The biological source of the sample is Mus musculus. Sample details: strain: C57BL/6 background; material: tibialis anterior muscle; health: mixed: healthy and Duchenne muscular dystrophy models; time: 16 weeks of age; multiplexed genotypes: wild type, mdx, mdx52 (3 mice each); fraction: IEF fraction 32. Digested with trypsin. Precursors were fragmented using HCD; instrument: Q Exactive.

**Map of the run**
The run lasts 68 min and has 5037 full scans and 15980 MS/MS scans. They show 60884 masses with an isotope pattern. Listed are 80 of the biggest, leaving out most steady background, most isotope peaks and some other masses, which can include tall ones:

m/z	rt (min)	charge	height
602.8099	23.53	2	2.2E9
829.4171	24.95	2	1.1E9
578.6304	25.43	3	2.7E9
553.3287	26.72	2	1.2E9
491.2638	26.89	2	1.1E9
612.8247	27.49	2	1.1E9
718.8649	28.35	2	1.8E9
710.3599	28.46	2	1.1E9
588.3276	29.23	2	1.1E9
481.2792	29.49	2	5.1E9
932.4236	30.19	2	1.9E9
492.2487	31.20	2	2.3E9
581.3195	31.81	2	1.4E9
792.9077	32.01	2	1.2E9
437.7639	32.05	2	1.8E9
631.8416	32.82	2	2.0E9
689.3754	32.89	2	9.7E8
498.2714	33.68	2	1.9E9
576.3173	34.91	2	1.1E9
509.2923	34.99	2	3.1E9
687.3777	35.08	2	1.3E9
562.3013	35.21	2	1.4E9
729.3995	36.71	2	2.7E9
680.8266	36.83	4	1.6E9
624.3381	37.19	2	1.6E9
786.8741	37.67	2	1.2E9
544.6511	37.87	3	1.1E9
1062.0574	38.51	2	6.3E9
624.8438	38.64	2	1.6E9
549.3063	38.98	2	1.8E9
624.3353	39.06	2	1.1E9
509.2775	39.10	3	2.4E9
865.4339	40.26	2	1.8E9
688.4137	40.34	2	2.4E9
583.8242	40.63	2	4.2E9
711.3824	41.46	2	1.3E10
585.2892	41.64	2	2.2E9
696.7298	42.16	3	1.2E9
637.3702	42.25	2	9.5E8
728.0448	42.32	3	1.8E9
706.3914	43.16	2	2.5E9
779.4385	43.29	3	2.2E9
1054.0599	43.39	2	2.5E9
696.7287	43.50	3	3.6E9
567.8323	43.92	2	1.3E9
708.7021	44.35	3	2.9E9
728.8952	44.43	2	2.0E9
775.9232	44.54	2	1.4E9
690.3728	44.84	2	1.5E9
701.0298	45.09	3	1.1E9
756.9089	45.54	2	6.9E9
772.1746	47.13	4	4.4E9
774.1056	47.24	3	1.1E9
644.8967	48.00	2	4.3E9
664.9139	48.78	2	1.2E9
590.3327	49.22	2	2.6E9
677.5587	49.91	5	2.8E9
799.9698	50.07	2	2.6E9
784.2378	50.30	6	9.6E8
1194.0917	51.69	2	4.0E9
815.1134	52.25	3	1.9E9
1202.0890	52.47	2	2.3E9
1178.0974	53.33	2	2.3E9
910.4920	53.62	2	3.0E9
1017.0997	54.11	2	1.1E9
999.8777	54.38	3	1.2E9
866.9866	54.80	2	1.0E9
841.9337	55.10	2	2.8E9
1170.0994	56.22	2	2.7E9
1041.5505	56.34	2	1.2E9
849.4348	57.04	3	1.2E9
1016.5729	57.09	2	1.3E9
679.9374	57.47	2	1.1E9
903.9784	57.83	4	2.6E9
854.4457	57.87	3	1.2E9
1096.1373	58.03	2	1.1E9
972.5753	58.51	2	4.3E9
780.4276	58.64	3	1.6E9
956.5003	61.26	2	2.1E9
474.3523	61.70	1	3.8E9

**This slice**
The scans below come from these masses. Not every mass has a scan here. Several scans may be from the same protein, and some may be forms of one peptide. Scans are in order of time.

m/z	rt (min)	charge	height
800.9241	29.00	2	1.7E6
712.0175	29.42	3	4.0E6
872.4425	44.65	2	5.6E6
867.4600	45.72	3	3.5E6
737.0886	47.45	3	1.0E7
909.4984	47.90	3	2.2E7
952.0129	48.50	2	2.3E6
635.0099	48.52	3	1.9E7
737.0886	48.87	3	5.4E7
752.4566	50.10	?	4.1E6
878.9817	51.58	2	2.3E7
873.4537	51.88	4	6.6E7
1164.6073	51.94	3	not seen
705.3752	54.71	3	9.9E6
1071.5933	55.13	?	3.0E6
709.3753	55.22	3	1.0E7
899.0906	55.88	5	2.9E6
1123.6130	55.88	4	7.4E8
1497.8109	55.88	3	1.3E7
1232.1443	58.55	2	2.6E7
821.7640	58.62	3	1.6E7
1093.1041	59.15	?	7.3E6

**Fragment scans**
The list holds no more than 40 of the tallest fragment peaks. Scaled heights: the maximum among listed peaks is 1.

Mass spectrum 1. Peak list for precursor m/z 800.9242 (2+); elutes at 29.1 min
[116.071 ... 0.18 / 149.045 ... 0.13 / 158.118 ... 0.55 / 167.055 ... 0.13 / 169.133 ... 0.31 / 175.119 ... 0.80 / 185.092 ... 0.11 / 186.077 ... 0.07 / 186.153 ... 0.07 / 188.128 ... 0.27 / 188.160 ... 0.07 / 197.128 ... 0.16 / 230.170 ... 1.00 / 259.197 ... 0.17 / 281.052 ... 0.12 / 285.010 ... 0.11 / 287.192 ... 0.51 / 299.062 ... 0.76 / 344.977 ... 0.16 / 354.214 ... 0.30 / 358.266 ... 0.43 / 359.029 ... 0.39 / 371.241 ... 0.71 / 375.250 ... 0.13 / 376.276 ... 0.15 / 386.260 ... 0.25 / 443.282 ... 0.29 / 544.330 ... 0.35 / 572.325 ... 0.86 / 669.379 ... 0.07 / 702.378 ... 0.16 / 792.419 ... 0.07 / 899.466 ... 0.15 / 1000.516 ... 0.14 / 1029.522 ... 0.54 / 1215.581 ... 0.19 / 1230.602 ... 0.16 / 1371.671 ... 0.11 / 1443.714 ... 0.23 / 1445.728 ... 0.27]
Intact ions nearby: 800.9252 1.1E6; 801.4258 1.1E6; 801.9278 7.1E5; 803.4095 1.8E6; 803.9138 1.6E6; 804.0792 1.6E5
Best candidate: (+229.16)-GVGEPTETTEPVR, probability 99%
Source protein: Titin (Ttn, A2ASS6)
Assignments:
169.133,internal PV-CO
175.119,y1
197.128,internal PV
230.170,cleaved tag
259.197,a1
287.192,b1
354.214,y3-NH3
358.266,a2
371.241,y3
386.260,b2
443.282,b3
544.330,a4
572.325,b4
669.379,b5
702.378,y6
899.466,b7
1000.516,b8
1029.522,y9
1215.581,y11
1230.602,b10

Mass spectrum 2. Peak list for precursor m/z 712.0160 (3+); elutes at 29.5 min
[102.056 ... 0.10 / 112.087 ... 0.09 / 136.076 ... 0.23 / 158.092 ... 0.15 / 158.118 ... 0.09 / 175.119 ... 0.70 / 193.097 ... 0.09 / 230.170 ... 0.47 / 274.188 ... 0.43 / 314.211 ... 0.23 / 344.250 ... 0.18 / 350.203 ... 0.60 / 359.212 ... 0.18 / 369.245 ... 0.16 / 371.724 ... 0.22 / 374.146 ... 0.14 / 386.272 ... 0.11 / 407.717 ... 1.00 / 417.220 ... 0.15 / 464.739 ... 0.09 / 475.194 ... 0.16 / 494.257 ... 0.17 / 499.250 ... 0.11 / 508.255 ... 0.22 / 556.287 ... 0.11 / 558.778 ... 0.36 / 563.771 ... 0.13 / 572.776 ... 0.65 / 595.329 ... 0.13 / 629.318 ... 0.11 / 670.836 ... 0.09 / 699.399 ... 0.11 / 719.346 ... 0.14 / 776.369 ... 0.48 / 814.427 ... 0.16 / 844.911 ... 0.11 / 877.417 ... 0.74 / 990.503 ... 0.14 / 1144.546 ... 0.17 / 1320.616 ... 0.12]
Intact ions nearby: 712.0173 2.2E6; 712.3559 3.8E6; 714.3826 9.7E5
Best candidate: (+229.16)-RPTDDGGSEITGYH(+15.99)VER, probability 70%
Source protein: Titin (Ttn, A2ASS6), if the peptide is right
Assignments:
102.056,immonium E
112.087,immonium R-NH3
136.076,immonium Y
158.092,y1-NH3
175.119,y1
230.170,cleaved tag
350.203,b4++
374.146,internal GYH(+15.99)
386.272,b1
407.717,b5++
464.739,b7++
475.194,internal TGYH(+15.99)
499.250,b8-H2O++
508.255,b8++
556.287,y4
563.771,b9-H2O++
572.776,b9++
629.318,b10++
670.836,b11-H2O++
699.399,b4
719.346,y5
776.369,y6
814.427,b5
877.417,y7
990.503,y8
1144.546,b9
1320.616,y12

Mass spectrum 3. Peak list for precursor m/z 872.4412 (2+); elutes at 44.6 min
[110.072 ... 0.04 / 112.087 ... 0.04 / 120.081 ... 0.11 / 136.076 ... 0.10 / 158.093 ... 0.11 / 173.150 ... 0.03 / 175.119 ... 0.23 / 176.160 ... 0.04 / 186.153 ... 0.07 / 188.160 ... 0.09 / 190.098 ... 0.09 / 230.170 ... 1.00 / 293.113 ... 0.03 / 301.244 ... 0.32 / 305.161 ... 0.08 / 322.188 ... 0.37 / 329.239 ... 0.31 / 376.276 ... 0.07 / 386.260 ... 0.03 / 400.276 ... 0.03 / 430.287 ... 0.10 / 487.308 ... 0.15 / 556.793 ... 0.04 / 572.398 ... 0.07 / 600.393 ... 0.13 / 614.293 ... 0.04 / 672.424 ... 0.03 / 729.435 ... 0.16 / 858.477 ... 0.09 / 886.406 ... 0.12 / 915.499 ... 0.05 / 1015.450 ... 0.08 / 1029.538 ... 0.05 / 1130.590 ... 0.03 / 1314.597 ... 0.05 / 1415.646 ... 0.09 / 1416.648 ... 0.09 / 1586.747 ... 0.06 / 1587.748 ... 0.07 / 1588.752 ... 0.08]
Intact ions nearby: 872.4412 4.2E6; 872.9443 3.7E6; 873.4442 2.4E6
Best candidate: (+229.16)-VTGLQ(+0.98)EGNTYEFR, probability 99%
Source protein: Titin (Ttn, A2ASS6)
Assignments:
112.087,immonium R-NH3
120.081,immonium F
136.076,immonium Y
158.093,y1-NH3
175.119,y1
230.170,cleaved tag
293.113,internal YE
301.244,a1
305.161,y2-NH3
322.188,y2
329.239,b1
430.287,b2
487.308,b3
572.398,a4
600.393,b4
614.293,y4
729.435,b5
858.477,b6
886.406,y7
915.499,b7
1015.450,y8
1029.538,b8
1130.590,b9
1314.597,y11
1415.646,y12
1416.648,y12 M+1

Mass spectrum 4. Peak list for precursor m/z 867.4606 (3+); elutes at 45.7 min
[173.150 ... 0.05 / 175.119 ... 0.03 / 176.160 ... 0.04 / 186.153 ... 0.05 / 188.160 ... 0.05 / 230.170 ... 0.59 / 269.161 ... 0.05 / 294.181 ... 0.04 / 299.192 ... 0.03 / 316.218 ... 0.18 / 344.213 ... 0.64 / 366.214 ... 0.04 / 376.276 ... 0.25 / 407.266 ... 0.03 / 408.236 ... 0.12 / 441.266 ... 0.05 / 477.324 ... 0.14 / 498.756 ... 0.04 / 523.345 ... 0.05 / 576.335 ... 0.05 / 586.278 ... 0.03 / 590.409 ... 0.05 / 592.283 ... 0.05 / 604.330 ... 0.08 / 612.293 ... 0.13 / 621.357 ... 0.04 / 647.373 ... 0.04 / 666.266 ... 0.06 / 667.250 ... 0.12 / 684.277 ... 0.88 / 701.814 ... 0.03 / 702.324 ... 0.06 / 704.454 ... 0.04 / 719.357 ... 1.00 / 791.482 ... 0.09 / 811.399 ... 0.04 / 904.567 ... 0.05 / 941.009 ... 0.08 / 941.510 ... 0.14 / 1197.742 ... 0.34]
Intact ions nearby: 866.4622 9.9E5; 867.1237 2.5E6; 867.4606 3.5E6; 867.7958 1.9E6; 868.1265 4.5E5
Best candidate: (+229.16)-NPYDPPGRC(+57.02)DPPVISNITK(+229.16) selected as M+2, probability 90%
Source protein: Titin (Ttn, A2ASS6)
Assignments:
230.170,cleaved tag
294.181,internal PPV
316.218,a1
344.213,b1
376.276,y1
407.266,internal PPVI
408.236,internal PPGR
441.266,b2
477.324,y2
576.335,a3
590.409,y3
604.330,b3
702.324,b4-NH3
704.454,y4
719.357,b4
791.482,y5
904.567,y6
1197.742,y9

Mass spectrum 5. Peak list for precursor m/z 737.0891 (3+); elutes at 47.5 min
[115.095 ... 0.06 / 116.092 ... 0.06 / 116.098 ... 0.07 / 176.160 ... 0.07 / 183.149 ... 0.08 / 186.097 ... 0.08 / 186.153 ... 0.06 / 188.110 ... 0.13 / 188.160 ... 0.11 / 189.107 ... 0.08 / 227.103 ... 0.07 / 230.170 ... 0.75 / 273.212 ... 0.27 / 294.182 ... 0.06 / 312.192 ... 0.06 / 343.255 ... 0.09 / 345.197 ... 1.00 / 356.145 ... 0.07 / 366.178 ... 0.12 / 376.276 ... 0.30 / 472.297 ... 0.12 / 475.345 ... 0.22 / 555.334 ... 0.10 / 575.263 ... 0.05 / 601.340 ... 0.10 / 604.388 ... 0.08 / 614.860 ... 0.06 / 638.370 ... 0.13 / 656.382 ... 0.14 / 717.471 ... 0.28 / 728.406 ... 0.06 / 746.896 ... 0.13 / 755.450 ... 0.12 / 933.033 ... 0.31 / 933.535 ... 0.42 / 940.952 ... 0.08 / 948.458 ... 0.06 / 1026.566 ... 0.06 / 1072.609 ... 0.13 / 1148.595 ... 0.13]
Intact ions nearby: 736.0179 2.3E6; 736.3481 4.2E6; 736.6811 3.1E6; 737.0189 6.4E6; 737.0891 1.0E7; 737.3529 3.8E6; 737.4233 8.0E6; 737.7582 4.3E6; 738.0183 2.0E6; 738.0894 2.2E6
Best candidate: (+229.16)-DPITVPERPE(+14.02)DLEVK(+229.16), probability 65%; or (+229.16)-DPITVPERPED(+14.02)LEVK(+229.16), probability 25%
Source protein: Titin (Ttn, A2ASS6)
Assignments, assuming the first:
227.103,internal PE
230.170,cleaved tag
294.182,y3-NH3++
312.192,internal PIT
345.197,b1
356.145,internal PE(+14.02)D
376.276,y1
475.345,y2
555.334,b3
604.388,y3
614.860,y8++
638.370,b4-H2O
656.382,b4
717.471,y4
746.896,b11++
755.450,b5
933.033,y14++
933.535,y14++ M+1
1072.609,y7

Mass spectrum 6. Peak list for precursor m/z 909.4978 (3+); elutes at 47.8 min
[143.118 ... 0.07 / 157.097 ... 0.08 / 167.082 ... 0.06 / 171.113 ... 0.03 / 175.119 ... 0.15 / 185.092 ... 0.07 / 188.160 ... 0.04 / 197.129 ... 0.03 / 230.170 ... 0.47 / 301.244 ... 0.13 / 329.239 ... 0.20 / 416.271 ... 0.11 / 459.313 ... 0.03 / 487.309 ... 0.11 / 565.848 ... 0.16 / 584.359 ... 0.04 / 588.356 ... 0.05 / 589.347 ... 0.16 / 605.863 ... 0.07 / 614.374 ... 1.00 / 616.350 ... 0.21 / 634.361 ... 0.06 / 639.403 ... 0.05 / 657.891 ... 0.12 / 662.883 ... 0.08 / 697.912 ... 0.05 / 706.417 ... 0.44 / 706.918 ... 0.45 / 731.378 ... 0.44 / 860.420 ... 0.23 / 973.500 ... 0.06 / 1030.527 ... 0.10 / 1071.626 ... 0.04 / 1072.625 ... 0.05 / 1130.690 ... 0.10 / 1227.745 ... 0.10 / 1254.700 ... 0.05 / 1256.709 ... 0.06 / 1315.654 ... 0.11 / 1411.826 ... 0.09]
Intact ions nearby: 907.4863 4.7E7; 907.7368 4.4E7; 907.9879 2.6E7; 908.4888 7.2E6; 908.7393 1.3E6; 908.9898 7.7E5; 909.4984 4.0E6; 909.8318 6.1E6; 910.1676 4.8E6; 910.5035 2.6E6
Best candidate: (+229.16)-VSAEN(+0.98)EIGIGDPSPPSK(+229.16)PVFAR, probability 99%
Source protein: Titin (Ttn, A2ASS6)
Assignments:
143.118,internal IG-CO
157.097,internal PS-CO
167.082,internal PS-H2O
171.113,internal IG
175.119,y1
185.092,internal PS
197.129,internal PV
230.170,cleaved tag
301.244,a1
329.239,b1
416.271,b2
459.313,a3
487.309,b3
565.848,y8++
588.356,a4
589.347,y5
605.863,y9-NH3++
614.374,y9++
616.350,b4
639.403,internal PPSK(+229.16)
657.891,y10++
706.417,y11++
706.918,y11++ M+1
731.378,b5
860.420,b6
973.500,b7
1030.527,b8
1130.690,y8
1227.745,y9
1315.654,b11
1411.826,y11

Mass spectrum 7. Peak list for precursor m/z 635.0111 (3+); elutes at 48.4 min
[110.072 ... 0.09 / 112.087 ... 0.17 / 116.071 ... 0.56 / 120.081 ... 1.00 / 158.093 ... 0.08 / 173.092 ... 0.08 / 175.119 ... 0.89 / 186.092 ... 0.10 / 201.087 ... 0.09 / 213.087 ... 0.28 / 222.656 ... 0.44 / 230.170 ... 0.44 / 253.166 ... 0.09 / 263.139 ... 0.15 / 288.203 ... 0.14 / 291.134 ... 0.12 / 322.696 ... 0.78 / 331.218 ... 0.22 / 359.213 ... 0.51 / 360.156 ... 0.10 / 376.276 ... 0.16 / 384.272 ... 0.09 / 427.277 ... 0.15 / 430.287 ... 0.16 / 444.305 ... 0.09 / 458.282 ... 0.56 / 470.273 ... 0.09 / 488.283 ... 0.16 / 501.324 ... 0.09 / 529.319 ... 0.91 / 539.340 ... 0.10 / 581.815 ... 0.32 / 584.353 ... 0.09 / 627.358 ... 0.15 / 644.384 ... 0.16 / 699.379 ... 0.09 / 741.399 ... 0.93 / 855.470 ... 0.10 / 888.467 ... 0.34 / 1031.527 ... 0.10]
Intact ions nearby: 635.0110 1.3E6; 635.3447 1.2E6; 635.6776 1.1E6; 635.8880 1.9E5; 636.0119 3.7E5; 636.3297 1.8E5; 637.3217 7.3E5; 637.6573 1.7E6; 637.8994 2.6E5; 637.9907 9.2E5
Best candidate: (+229.16)-EVAPDFE(+14.02)LDAELRR, probability 90%
Source protein: Titin (Ttn, A2ASS6)
Assignments:
112.087,immonium R-NH3
120.081,immonium F
158.093,y1-NH3
173.092,internal AE-CO
175.119,y1
201.087,internal AE
213.087,internal PD
222.656,y3++
230.170,cleaved tag
263.139,internal FE(+14.02)-CO
291.134,internal FE(+14.02)
322.696,y5++
331.218,y2
359.213,b1
360.156,internal PDF
427.277,y3-NH3
430.287,a2
444.305,y3
458.282,b2
470.273,internal AELR
501.324,a3
529.319,b3
581.815,y9++
627.358,y5-NH3
644.384,y5
741.399,b5
855.470,y7-NH3
888.467,b6
1031.527,b7

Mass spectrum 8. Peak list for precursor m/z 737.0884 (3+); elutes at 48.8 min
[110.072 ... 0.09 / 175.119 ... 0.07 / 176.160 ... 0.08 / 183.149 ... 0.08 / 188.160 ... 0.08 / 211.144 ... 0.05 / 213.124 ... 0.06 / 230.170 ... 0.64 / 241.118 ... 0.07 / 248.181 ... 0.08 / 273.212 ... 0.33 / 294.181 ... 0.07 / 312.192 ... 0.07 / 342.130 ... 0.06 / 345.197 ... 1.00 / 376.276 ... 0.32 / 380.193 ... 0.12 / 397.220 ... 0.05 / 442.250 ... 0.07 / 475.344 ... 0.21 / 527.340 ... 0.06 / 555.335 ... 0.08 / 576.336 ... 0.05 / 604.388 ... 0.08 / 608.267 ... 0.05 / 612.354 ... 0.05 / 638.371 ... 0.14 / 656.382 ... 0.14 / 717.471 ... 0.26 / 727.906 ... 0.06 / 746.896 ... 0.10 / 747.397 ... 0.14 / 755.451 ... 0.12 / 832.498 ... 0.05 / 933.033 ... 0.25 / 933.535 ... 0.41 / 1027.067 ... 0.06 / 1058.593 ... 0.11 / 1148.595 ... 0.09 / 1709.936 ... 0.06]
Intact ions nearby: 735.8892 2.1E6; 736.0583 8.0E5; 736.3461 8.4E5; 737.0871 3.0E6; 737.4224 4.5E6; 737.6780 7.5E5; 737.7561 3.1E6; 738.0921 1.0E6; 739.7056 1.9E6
Best candidate: (+229.16)-DPITVPE(+14.02)RPEDLEVK(+229.16), probability 75%; or (+229.16)-DPITVPER(+14.02)PEDLEVK(+229.16), probability 10%
Source protein: Titin (Ttn, A2ASS6)
Assignments, assuming the first:
183.149,internal PI-CO
211.144,internal PI
213.124,internal PE(+14.02)-CO
230.170,cleaved tag
241.118,internal PE(+14.02)
294.181,y3-NH3++
312.192,internal PIT
342.130,internal PED
345.197,b1
376.276,y1
397.220,internal PE(+14.02)R
442.250,b2
475.344,y2
527.340,a3
555.335,b3
576.336,b8++
604.388,y3
638.371,b4-H2O
656.382,b4
717.471,y4
727.906,y10++
746.896,b11++
747.397,b11++ M+1
755.451,b5
832.498,y5
933.033,y14++
933.535,y14++ M+1
1058.593,y7

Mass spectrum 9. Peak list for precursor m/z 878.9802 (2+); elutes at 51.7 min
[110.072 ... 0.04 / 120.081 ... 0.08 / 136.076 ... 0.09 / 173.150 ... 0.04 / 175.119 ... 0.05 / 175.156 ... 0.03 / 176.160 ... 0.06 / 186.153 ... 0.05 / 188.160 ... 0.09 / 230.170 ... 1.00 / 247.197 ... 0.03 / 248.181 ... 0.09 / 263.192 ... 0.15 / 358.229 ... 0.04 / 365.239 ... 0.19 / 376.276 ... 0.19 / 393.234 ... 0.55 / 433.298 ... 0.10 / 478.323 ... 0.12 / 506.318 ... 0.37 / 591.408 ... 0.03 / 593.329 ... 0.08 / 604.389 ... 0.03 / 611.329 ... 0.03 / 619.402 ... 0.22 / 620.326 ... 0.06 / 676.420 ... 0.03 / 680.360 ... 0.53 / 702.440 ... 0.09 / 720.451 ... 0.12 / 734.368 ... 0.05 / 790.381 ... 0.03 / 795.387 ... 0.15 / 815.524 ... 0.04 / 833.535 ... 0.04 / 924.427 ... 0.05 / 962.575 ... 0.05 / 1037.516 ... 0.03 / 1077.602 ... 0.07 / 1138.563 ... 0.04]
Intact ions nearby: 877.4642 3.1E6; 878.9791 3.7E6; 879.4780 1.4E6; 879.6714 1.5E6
Best candidate: (+229.16)-YILTLEN(+0.98)SC(+57.02)GK(+229.16), probability 99%
Source protein: Titin (Ttn, A2ASS6)
Assignments:
136.076,immonium Y
230.170,cleaved tag
365.239,a1
376.276,y1
393.234,b1
433.298,y2
478.323,a2
506.318,b2
591.408,a3
593.329,y3
619.402,b3
680.360,y4
702.440,b4-H2O
720.451,b4
795.387,y5
815.524,b5-H2O
833.535,b5
924.427,y6
962.575,b6
1037.516,y7
1077.602,b7
1138.563,y8

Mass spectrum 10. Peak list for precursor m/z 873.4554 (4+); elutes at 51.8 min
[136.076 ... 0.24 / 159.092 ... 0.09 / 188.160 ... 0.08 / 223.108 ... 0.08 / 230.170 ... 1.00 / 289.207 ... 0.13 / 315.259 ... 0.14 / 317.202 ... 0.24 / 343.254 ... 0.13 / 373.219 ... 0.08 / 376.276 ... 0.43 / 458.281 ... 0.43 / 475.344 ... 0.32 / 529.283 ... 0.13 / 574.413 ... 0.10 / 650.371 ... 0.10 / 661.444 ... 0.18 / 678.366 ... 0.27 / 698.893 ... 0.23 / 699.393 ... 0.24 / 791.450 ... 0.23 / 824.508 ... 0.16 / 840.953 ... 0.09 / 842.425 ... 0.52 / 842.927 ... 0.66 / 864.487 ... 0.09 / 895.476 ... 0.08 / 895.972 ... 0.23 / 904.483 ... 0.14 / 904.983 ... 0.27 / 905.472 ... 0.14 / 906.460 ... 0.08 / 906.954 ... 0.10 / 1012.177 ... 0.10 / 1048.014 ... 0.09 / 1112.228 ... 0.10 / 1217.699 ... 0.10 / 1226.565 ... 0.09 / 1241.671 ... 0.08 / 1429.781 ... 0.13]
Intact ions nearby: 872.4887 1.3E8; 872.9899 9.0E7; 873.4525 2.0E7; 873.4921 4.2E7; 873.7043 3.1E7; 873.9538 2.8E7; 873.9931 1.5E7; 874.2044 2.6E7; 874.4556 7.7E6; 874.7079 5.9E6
Best candidate: (+229.16)-IDGYIISYREEDQPADRWTEYSVVK(+229.16), probability 99%
Source protein: Titin (Ttn, A2ASS6)
Assignments:
136.076,immonium Y
159.092,immonium W
230.170,cleaved tag
315.259,a1
343.254,b1
376.276,y1
458.281,b2
475.344,y2
574.413,y3
650.371,a4
661.444,y4
678.366,b4
698.893,y9++
699.393,y9++ M+1
791.450,b5
824.508,y5
842.425,b12++
842.927,b12++ M+1
895.476,y13-H2O++
895.972,y13-NH3++
904.483,y13++
904.983,y13++ M+1
906.460,b13++
906.954,b13++ M+1
1048.014,b16++

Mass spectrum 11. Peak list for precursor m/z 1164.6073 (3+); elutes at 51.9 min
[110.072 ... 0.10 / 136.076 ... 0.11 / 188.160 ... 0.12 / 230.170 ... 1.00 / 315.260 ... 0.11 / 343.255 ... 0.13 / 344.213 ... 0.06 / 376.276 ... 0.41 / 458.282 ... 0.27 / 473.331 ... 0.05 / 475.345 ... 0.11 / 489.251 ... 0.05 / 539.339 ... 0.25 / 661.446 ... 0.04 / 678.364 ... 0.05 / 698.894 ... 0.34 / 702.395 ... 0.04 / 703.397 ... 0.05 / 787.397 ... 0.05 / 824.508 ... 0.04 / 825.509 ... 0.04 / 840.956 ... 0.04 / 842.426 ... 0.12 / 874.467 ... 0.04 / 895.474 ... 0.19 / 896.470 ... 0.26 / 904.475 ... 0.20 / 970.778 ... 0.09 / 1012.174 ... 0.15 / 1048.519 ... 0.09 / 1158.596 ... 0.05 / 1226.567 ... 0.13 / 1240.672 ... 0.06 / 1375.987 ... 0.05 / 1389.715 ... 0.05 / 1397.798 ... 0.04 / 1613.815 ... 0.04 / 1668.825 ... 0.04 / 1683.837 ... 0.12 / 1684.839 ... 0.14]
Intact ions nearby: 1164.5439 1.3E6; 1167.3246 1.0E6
Best candidate: (+229.16)-IDGYIISYREEDQPADRWTEYSVVK(+229.16) selected as M+1, probability 90%
Source protein: Titin (Ttn, A2ASS6)
Assignments:
136.076,immonium Y
230.170,cleaved tag
315.260,a1
343.255,b1
376.276,y1
458.282,b2
475.345,y2
661.446,y4
678.364,b4
698.894,y9++
824.508,y5
825.509,y5 M+1
842.426,b12++
895.474,y13-H2O++
904.475,y13++
1158.596,precursor-NH3+++
1240.672,y8
1683.837,b12
1684.839,b12 M+1

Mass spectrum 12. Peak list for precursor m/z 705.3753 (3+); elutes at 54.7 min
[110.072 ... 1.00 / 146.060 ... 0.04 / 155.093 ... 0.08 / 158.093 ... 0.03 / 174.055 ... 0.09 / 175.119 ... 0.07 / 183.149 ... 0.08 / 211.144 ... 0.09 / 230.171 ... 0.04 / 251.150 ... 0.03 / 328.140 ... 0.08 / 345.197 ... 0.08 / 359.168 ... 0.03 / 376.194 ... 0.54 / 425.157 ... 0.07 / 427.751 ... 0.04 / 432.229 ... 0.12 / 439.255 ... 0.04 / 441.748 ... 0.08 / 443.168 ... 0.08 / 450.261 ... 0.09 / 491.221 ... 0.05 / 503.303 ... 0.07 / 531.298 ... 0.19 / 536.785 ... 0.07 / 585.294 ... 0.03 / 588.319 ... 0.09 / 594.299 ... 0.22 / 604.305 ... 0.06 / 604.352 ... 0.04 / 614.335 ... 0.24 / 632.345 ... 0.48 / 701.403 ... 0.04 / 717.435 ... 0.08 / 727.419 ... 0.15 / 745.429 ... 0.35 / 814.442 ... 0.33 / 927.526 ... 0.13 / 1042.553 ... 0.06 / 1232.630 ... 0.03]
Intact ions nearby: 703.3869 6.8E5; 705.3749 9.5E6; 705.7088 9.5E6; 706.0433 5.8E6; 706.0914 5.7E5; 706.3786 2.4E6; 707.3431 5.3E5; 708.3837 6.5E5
Best candidate: (+229.16)-DSVTLHW(+3.99)DLPLIDGGSR, probability 90%
Source protein: Titin (Ttn, A2ASS6)
Assignments:
110.072,immonium H
158.093,y1-NH3
175.119,y1
183.149,internal LP-CO
211.144,internal LP
230.171,cleaved tag
251.150,internal LH
328.140,internal HW(+3.99)
345.197,b1
359.168,y4-NH3
376.194,y4
432.229,b2
439.255,internal DLPL
441.748,b6++
443.168,internal HW(+3.99)D
491.221,y5
503.303,a3
531.298,b3
536.785,b7++
585.294,b8-H2O++
594.299,b8++
604.305,y6
604.352,a4
614.335,b4-H2O
632.345,b4
717.435,a5
727.419,b5-H2O
745.429,b5
814.442,y8
927.526,y9
1042.553,y10
1232.630,y11

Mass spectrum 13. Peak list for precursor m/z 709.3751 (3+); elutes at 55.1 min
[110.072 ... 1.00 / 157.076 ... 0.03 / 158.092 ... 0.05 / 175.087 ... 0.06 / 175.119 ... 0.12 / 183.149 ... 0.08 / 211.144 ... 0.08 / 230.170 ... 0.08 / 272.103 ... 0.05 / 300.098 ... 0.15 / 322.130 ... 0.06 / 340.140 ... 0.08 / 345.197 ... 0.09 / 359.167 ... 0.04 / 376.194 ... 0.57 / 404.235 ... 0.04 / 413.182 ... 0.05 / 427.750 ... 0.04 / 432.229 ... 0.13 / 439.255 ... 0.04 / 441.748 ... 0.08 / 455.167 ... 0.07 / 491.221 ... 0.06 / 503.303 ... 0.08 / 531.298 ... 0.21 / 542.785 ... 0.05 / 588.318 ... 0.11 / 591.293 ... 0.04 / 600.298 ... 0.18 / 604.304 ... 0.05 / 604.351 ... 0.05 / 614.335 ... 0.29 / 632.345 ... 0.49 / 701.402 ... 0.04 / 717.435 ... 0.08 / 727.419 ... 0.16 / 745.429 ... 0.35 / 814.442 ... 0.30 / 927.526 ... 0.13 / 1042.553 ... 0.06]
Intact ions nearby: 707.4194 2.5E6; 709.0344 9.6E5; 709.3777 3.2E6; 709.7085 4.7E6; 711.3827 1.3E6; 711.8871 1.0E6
Against scan 12, the neutral mass is about 12.00 Da heavier. Shared peaks include that scan's b6++, y1, y4, y5, y6, y8, y9 and y10. Shifted by that mass, divided by the ion's charge: scan 12's b7++ to 542.785, b8++ to 600.298.
Best candidate: (+229.16)-DSVTLHW(+15.99)DLPLIDGGSR, probability 90%
Source protein: Titin (Ttn, A2ASS6)
Assignments:
110.072,immonium H
158.092,y1-NH3
175.119,y1
183.149,internal LP-CO
211.144,internal LP
230.170,cleaved tag
340.140,internal HW(+15.99)
345.197,b1
359.167,y4-NH3
376.194,y4
404.235,a2
432.229,b2
439.255,internal DLPL
441.748,b6++
455.167,internal HW(+15.99)D
491.221,y5
503.303,a3
531.298,b3
542.785,b7++
591.293,b8-H2O++
600.298,b8++
604.304,y6
604.351,a4
614.335,b4-H2O
632.345,b4
717.435,a5
727.419,b5-H2O
745.429,b5
814.442,y8
927.526,y9
1042.553,y10

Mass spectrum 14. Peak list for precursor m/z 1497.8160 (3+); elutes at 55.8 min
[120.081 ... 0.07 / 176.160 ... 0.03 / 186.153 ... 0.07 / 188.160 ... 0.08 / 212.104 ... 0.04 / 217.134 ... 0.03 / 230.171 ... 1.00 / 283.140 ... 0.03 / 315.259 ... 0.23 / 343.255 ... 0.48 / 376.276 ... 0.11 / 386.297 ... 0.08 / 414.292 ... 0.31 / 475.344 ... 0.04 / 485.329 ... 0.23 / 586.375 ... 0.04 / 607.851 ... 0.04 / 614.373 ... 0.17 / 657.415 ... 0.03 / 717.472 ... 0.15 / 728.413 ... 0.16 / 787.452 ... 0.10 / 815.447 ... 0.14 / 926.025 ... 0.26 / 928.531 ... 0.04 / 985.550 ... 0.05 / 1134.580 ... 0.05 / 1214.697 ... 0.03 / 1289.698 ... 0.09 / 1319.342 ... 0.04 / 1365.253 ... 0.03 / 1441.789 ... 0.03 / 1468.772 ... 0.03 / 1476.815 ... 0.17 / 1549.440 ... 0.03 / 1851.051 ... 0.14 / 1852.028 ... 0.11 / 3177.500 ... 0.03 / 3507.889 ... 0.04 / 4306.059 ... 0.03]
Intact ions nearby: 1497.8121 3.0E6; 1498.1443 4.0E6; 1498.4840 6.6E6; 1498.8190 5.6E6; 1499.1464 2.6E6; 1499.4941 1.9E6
Best candidate: (+229.16)-IAAENSIGM(+15.99)GPFVETPNALVIRDPITVPERPEDLEVK(+229.16), probability 90%
Source protein: Titin (Ttn, A2ASS6)
Assignments:
120.081,immonium F
212.104,internal PN
230.171,cleaved tag
283.140,internal PNA
315.259,a1
343.255,b1
376.276,y1
386.297,a2
414.292,b2
475.344,y2
485.329,b3
586.375,y3-H2O
607.851,y8++
614.373,b4
717.472,y4
728.413,b5
787.452,a6
815.447,b6
926.025,y14++
928.531,b7
985.550,b8
1214.697,y8
1851.051,y14

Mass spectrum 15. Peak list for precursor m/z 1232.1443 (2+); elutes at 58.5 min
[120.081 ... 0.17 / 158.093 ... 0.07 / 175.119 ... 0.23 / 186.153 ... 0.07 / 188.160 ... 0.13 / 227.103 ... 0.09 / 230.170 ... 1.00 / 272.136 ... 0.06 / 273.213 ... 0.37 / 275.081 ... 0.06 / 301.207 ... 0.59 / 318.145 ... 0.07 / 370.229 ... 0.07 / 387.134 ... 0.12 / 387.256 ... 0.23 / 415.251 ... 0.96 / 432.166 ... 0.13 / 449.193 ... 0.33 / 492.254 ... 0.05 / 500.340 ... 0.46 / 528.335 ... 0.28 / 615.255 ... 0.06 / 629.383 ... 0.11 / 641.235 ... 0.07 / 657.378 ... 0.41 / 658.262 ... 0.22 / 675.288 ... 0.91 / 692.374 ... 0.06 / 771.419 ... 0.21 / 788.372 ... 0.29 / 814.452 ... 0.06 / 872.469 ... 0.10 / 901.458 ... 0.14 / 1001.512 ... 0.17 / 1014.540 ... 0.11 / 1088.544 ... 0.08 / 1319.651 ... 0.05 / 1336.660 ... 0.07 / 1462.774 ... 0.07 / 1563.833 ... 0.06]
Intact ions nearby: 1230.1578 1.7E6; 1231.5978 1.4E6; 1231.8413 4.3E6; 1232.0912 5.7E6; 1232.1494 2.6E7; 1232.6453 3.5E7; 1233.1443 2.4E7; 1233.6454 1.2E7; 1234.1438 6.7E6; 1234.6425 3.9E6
Best candidate: (+229.16)-ANIENTESFTLLIIPEC(+57.02)NR, probability 99%
Source protein: Titin (Ttn, A2ASS6)
Assignments:
120.081,immonium F
158.093,y1-NH3
175.119,y1
227.103,internal PE
230.170,cleaved tag
272.136,y2-NH3
273.213,a1
275.081,internal C(+57.02)N
301.207,b1
387.134,internal PEC(+57.02)
387.256,a2
415.251,b2
432.166,y3-NH3
449.193,y3
500.340,a3
528.335,b3
629.383,a4
657.378,b4
658.262,y5-NH3
675.288,y5
771.419,b5
788.372,y6
872.469,b6
901.458,y7
1001.512,b7
1014.540,y8
1088.544,b8
1336.660,b10
1462.774,y12

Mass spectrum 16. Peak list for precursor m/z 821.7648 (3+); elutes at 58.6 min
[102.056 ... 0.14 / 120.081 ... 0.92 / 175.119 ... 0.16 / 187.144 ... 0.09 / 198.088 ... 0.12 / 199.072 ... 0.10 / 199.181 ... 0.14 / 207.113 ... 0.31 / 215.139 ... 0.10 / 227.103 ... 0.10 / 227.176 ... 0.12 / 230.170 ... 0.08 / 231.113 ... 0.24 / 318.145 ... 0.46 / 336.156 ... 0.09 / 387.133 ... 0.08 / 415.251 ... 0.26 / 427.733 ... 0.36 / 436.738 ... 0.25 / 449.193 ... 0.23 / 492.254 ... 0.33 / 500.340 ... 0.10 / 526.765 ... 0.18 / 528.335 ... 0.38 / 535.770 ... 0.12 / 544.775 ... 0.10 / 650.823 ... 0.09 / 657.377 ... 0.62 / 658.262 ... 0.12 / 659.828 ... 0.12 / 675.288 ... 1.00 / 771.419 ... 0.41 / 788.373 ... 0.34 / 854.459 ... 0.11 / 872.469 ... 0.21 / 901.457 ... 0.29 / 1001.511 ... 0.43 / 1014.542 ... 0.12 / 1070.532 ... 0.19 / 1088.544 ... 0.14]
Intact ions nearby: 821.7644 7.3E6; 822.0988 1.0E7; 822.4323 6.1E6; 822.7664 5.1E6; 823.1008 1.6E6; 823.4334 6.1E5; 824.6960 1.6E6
The same neutral mass as scan 15, at another charge and at about the same time. Recurring here: scan 15's b7, b8, y1, y3, y5, y6, y7 and y8.
Best candidate: (+229.16)-ANIENTESFTLLIIPEC(+57.02)NR, probability 99%
Source protein: Titin (Ttn, A2ASS6)
Assignments:
102.056,immonium E
120.081,immonium F
175.119,y1
187.144,internal TL-CO
199.181,internal LL-CO
215.139,internal TL
227.103,internal PE
227.176,internal LL
230.170,cleaved tag
318.145,internal SFT-H2O
336.156,internal SFT
387.133,internal PEC(+57.02)
415.251,b2
449.193,y3
500.340,a3
528.335,b3
657.377,b4
658.262,y5-NH3
675.288,y5
771.419,b5
788.373,y6
854.459,b6-H2O
872.469,b6
901.457,y7
1001.511,b7
1014.542,y8
1070.532,b8-H2O
1088.544,b8

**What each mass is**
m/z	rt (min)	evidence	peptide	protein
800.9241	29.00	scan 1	(+229.16)-GVGEPTETTEPVR	Ttn
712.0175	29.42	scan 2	(+229.16)-RPTDDGGSEITGYH(+15.99)VER (uncertain)	Ttn, if the peptide is right
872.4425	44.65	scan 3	(+229.16)-VTGLQ(+0.98)EGNTYEFR	Ttn
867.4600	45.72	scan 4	(+229.16)-NPYDPPGRC(+57.02)DPPVISNITK(+229.16) selected as M+2	Ttn
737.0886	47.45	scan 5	(+229.16)-DPITVPERPE(+14.02)DLEVK(+229.16) (site uncertain)	Ttn
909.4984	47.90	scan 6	(+229.16)-VSAEN(+0.98)EIGIGDPSPPSK(+229.16)PVFAR	Ttn
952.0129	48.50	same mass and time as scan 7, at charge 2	(+229.16)-EVAPDFE(+14.02)LDAELRR	Ttn
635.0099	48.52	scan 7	(+229.16)-EVAPDFE(+14.02)LDAELRR	Ttn
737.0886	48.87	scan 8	(+229.16)-DPITVPE(+14.02)RPEDLEVK(+229.16) (site uncertain)	Ttn
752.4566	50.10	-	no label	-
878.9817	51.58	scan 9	(+229.16)-YILTLEN(+0.98)SC(+57.02)GK(+229.16)	Ttn
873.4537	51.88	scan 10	(+229.16)-IDGYIISYREEDQPADRWTEYSVVK(+229.16)	Ttn
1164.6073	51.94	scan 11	(+229.16)-IDGYIISYREEDQPADRWTEYSVVK(+229.16) selected as M+1	Ttn
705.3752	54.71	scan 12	(+229.16)-DSVTLHW(+3.99)DLPLIDGGSR	Ttn
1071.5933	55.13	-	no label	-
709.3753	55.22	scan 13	(+229.16)-DSVTLHW(+15.99)DLPLIDGGSR	Ttn
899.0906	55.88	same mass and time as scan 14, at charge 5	(+229.16)-IAAENSIGM(+15.99)GPFVETPNALVIRDPITVPERPEDLEVK(+229.16)	Ttn
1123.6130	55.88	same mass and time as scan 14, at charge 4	(+229.16)-IAAENSIGM(+15.99)GPFVETPNALVIRDPITVPERPEDLEVK(+229.16)	Ttn
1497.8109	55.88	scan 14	(+229.16)-IAAENSIGM(+15.99)GPFVETPNALVIRDPITVPERPEDLEVK(+229.16)	Ttn
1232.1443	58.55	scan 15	(+229.16)-ANIENTESFTLLIIPEC(+57.02)NR	Ttn
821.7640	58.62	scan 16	(+229.16)-ANIENTESFTLLIIPEC(+57.02)NR	Ttn
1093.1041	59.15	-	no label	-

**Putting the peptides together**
- Scans 1, 3, 4, 5, 6, 7, 8, 9, 10, 11, 12, 13, 14, 15 and 16: 11 peptides of Titin (Ttn, A2ASS6). These scans cover residues 18479-18515, 18875-18896, 20619-20643, 21272-21290, 21553-21563, 22422-22434, 22560-22573, 22610-22628, 22671-22687 and 22737-22749 of its 35213 residues. Scan 2 may belong here too.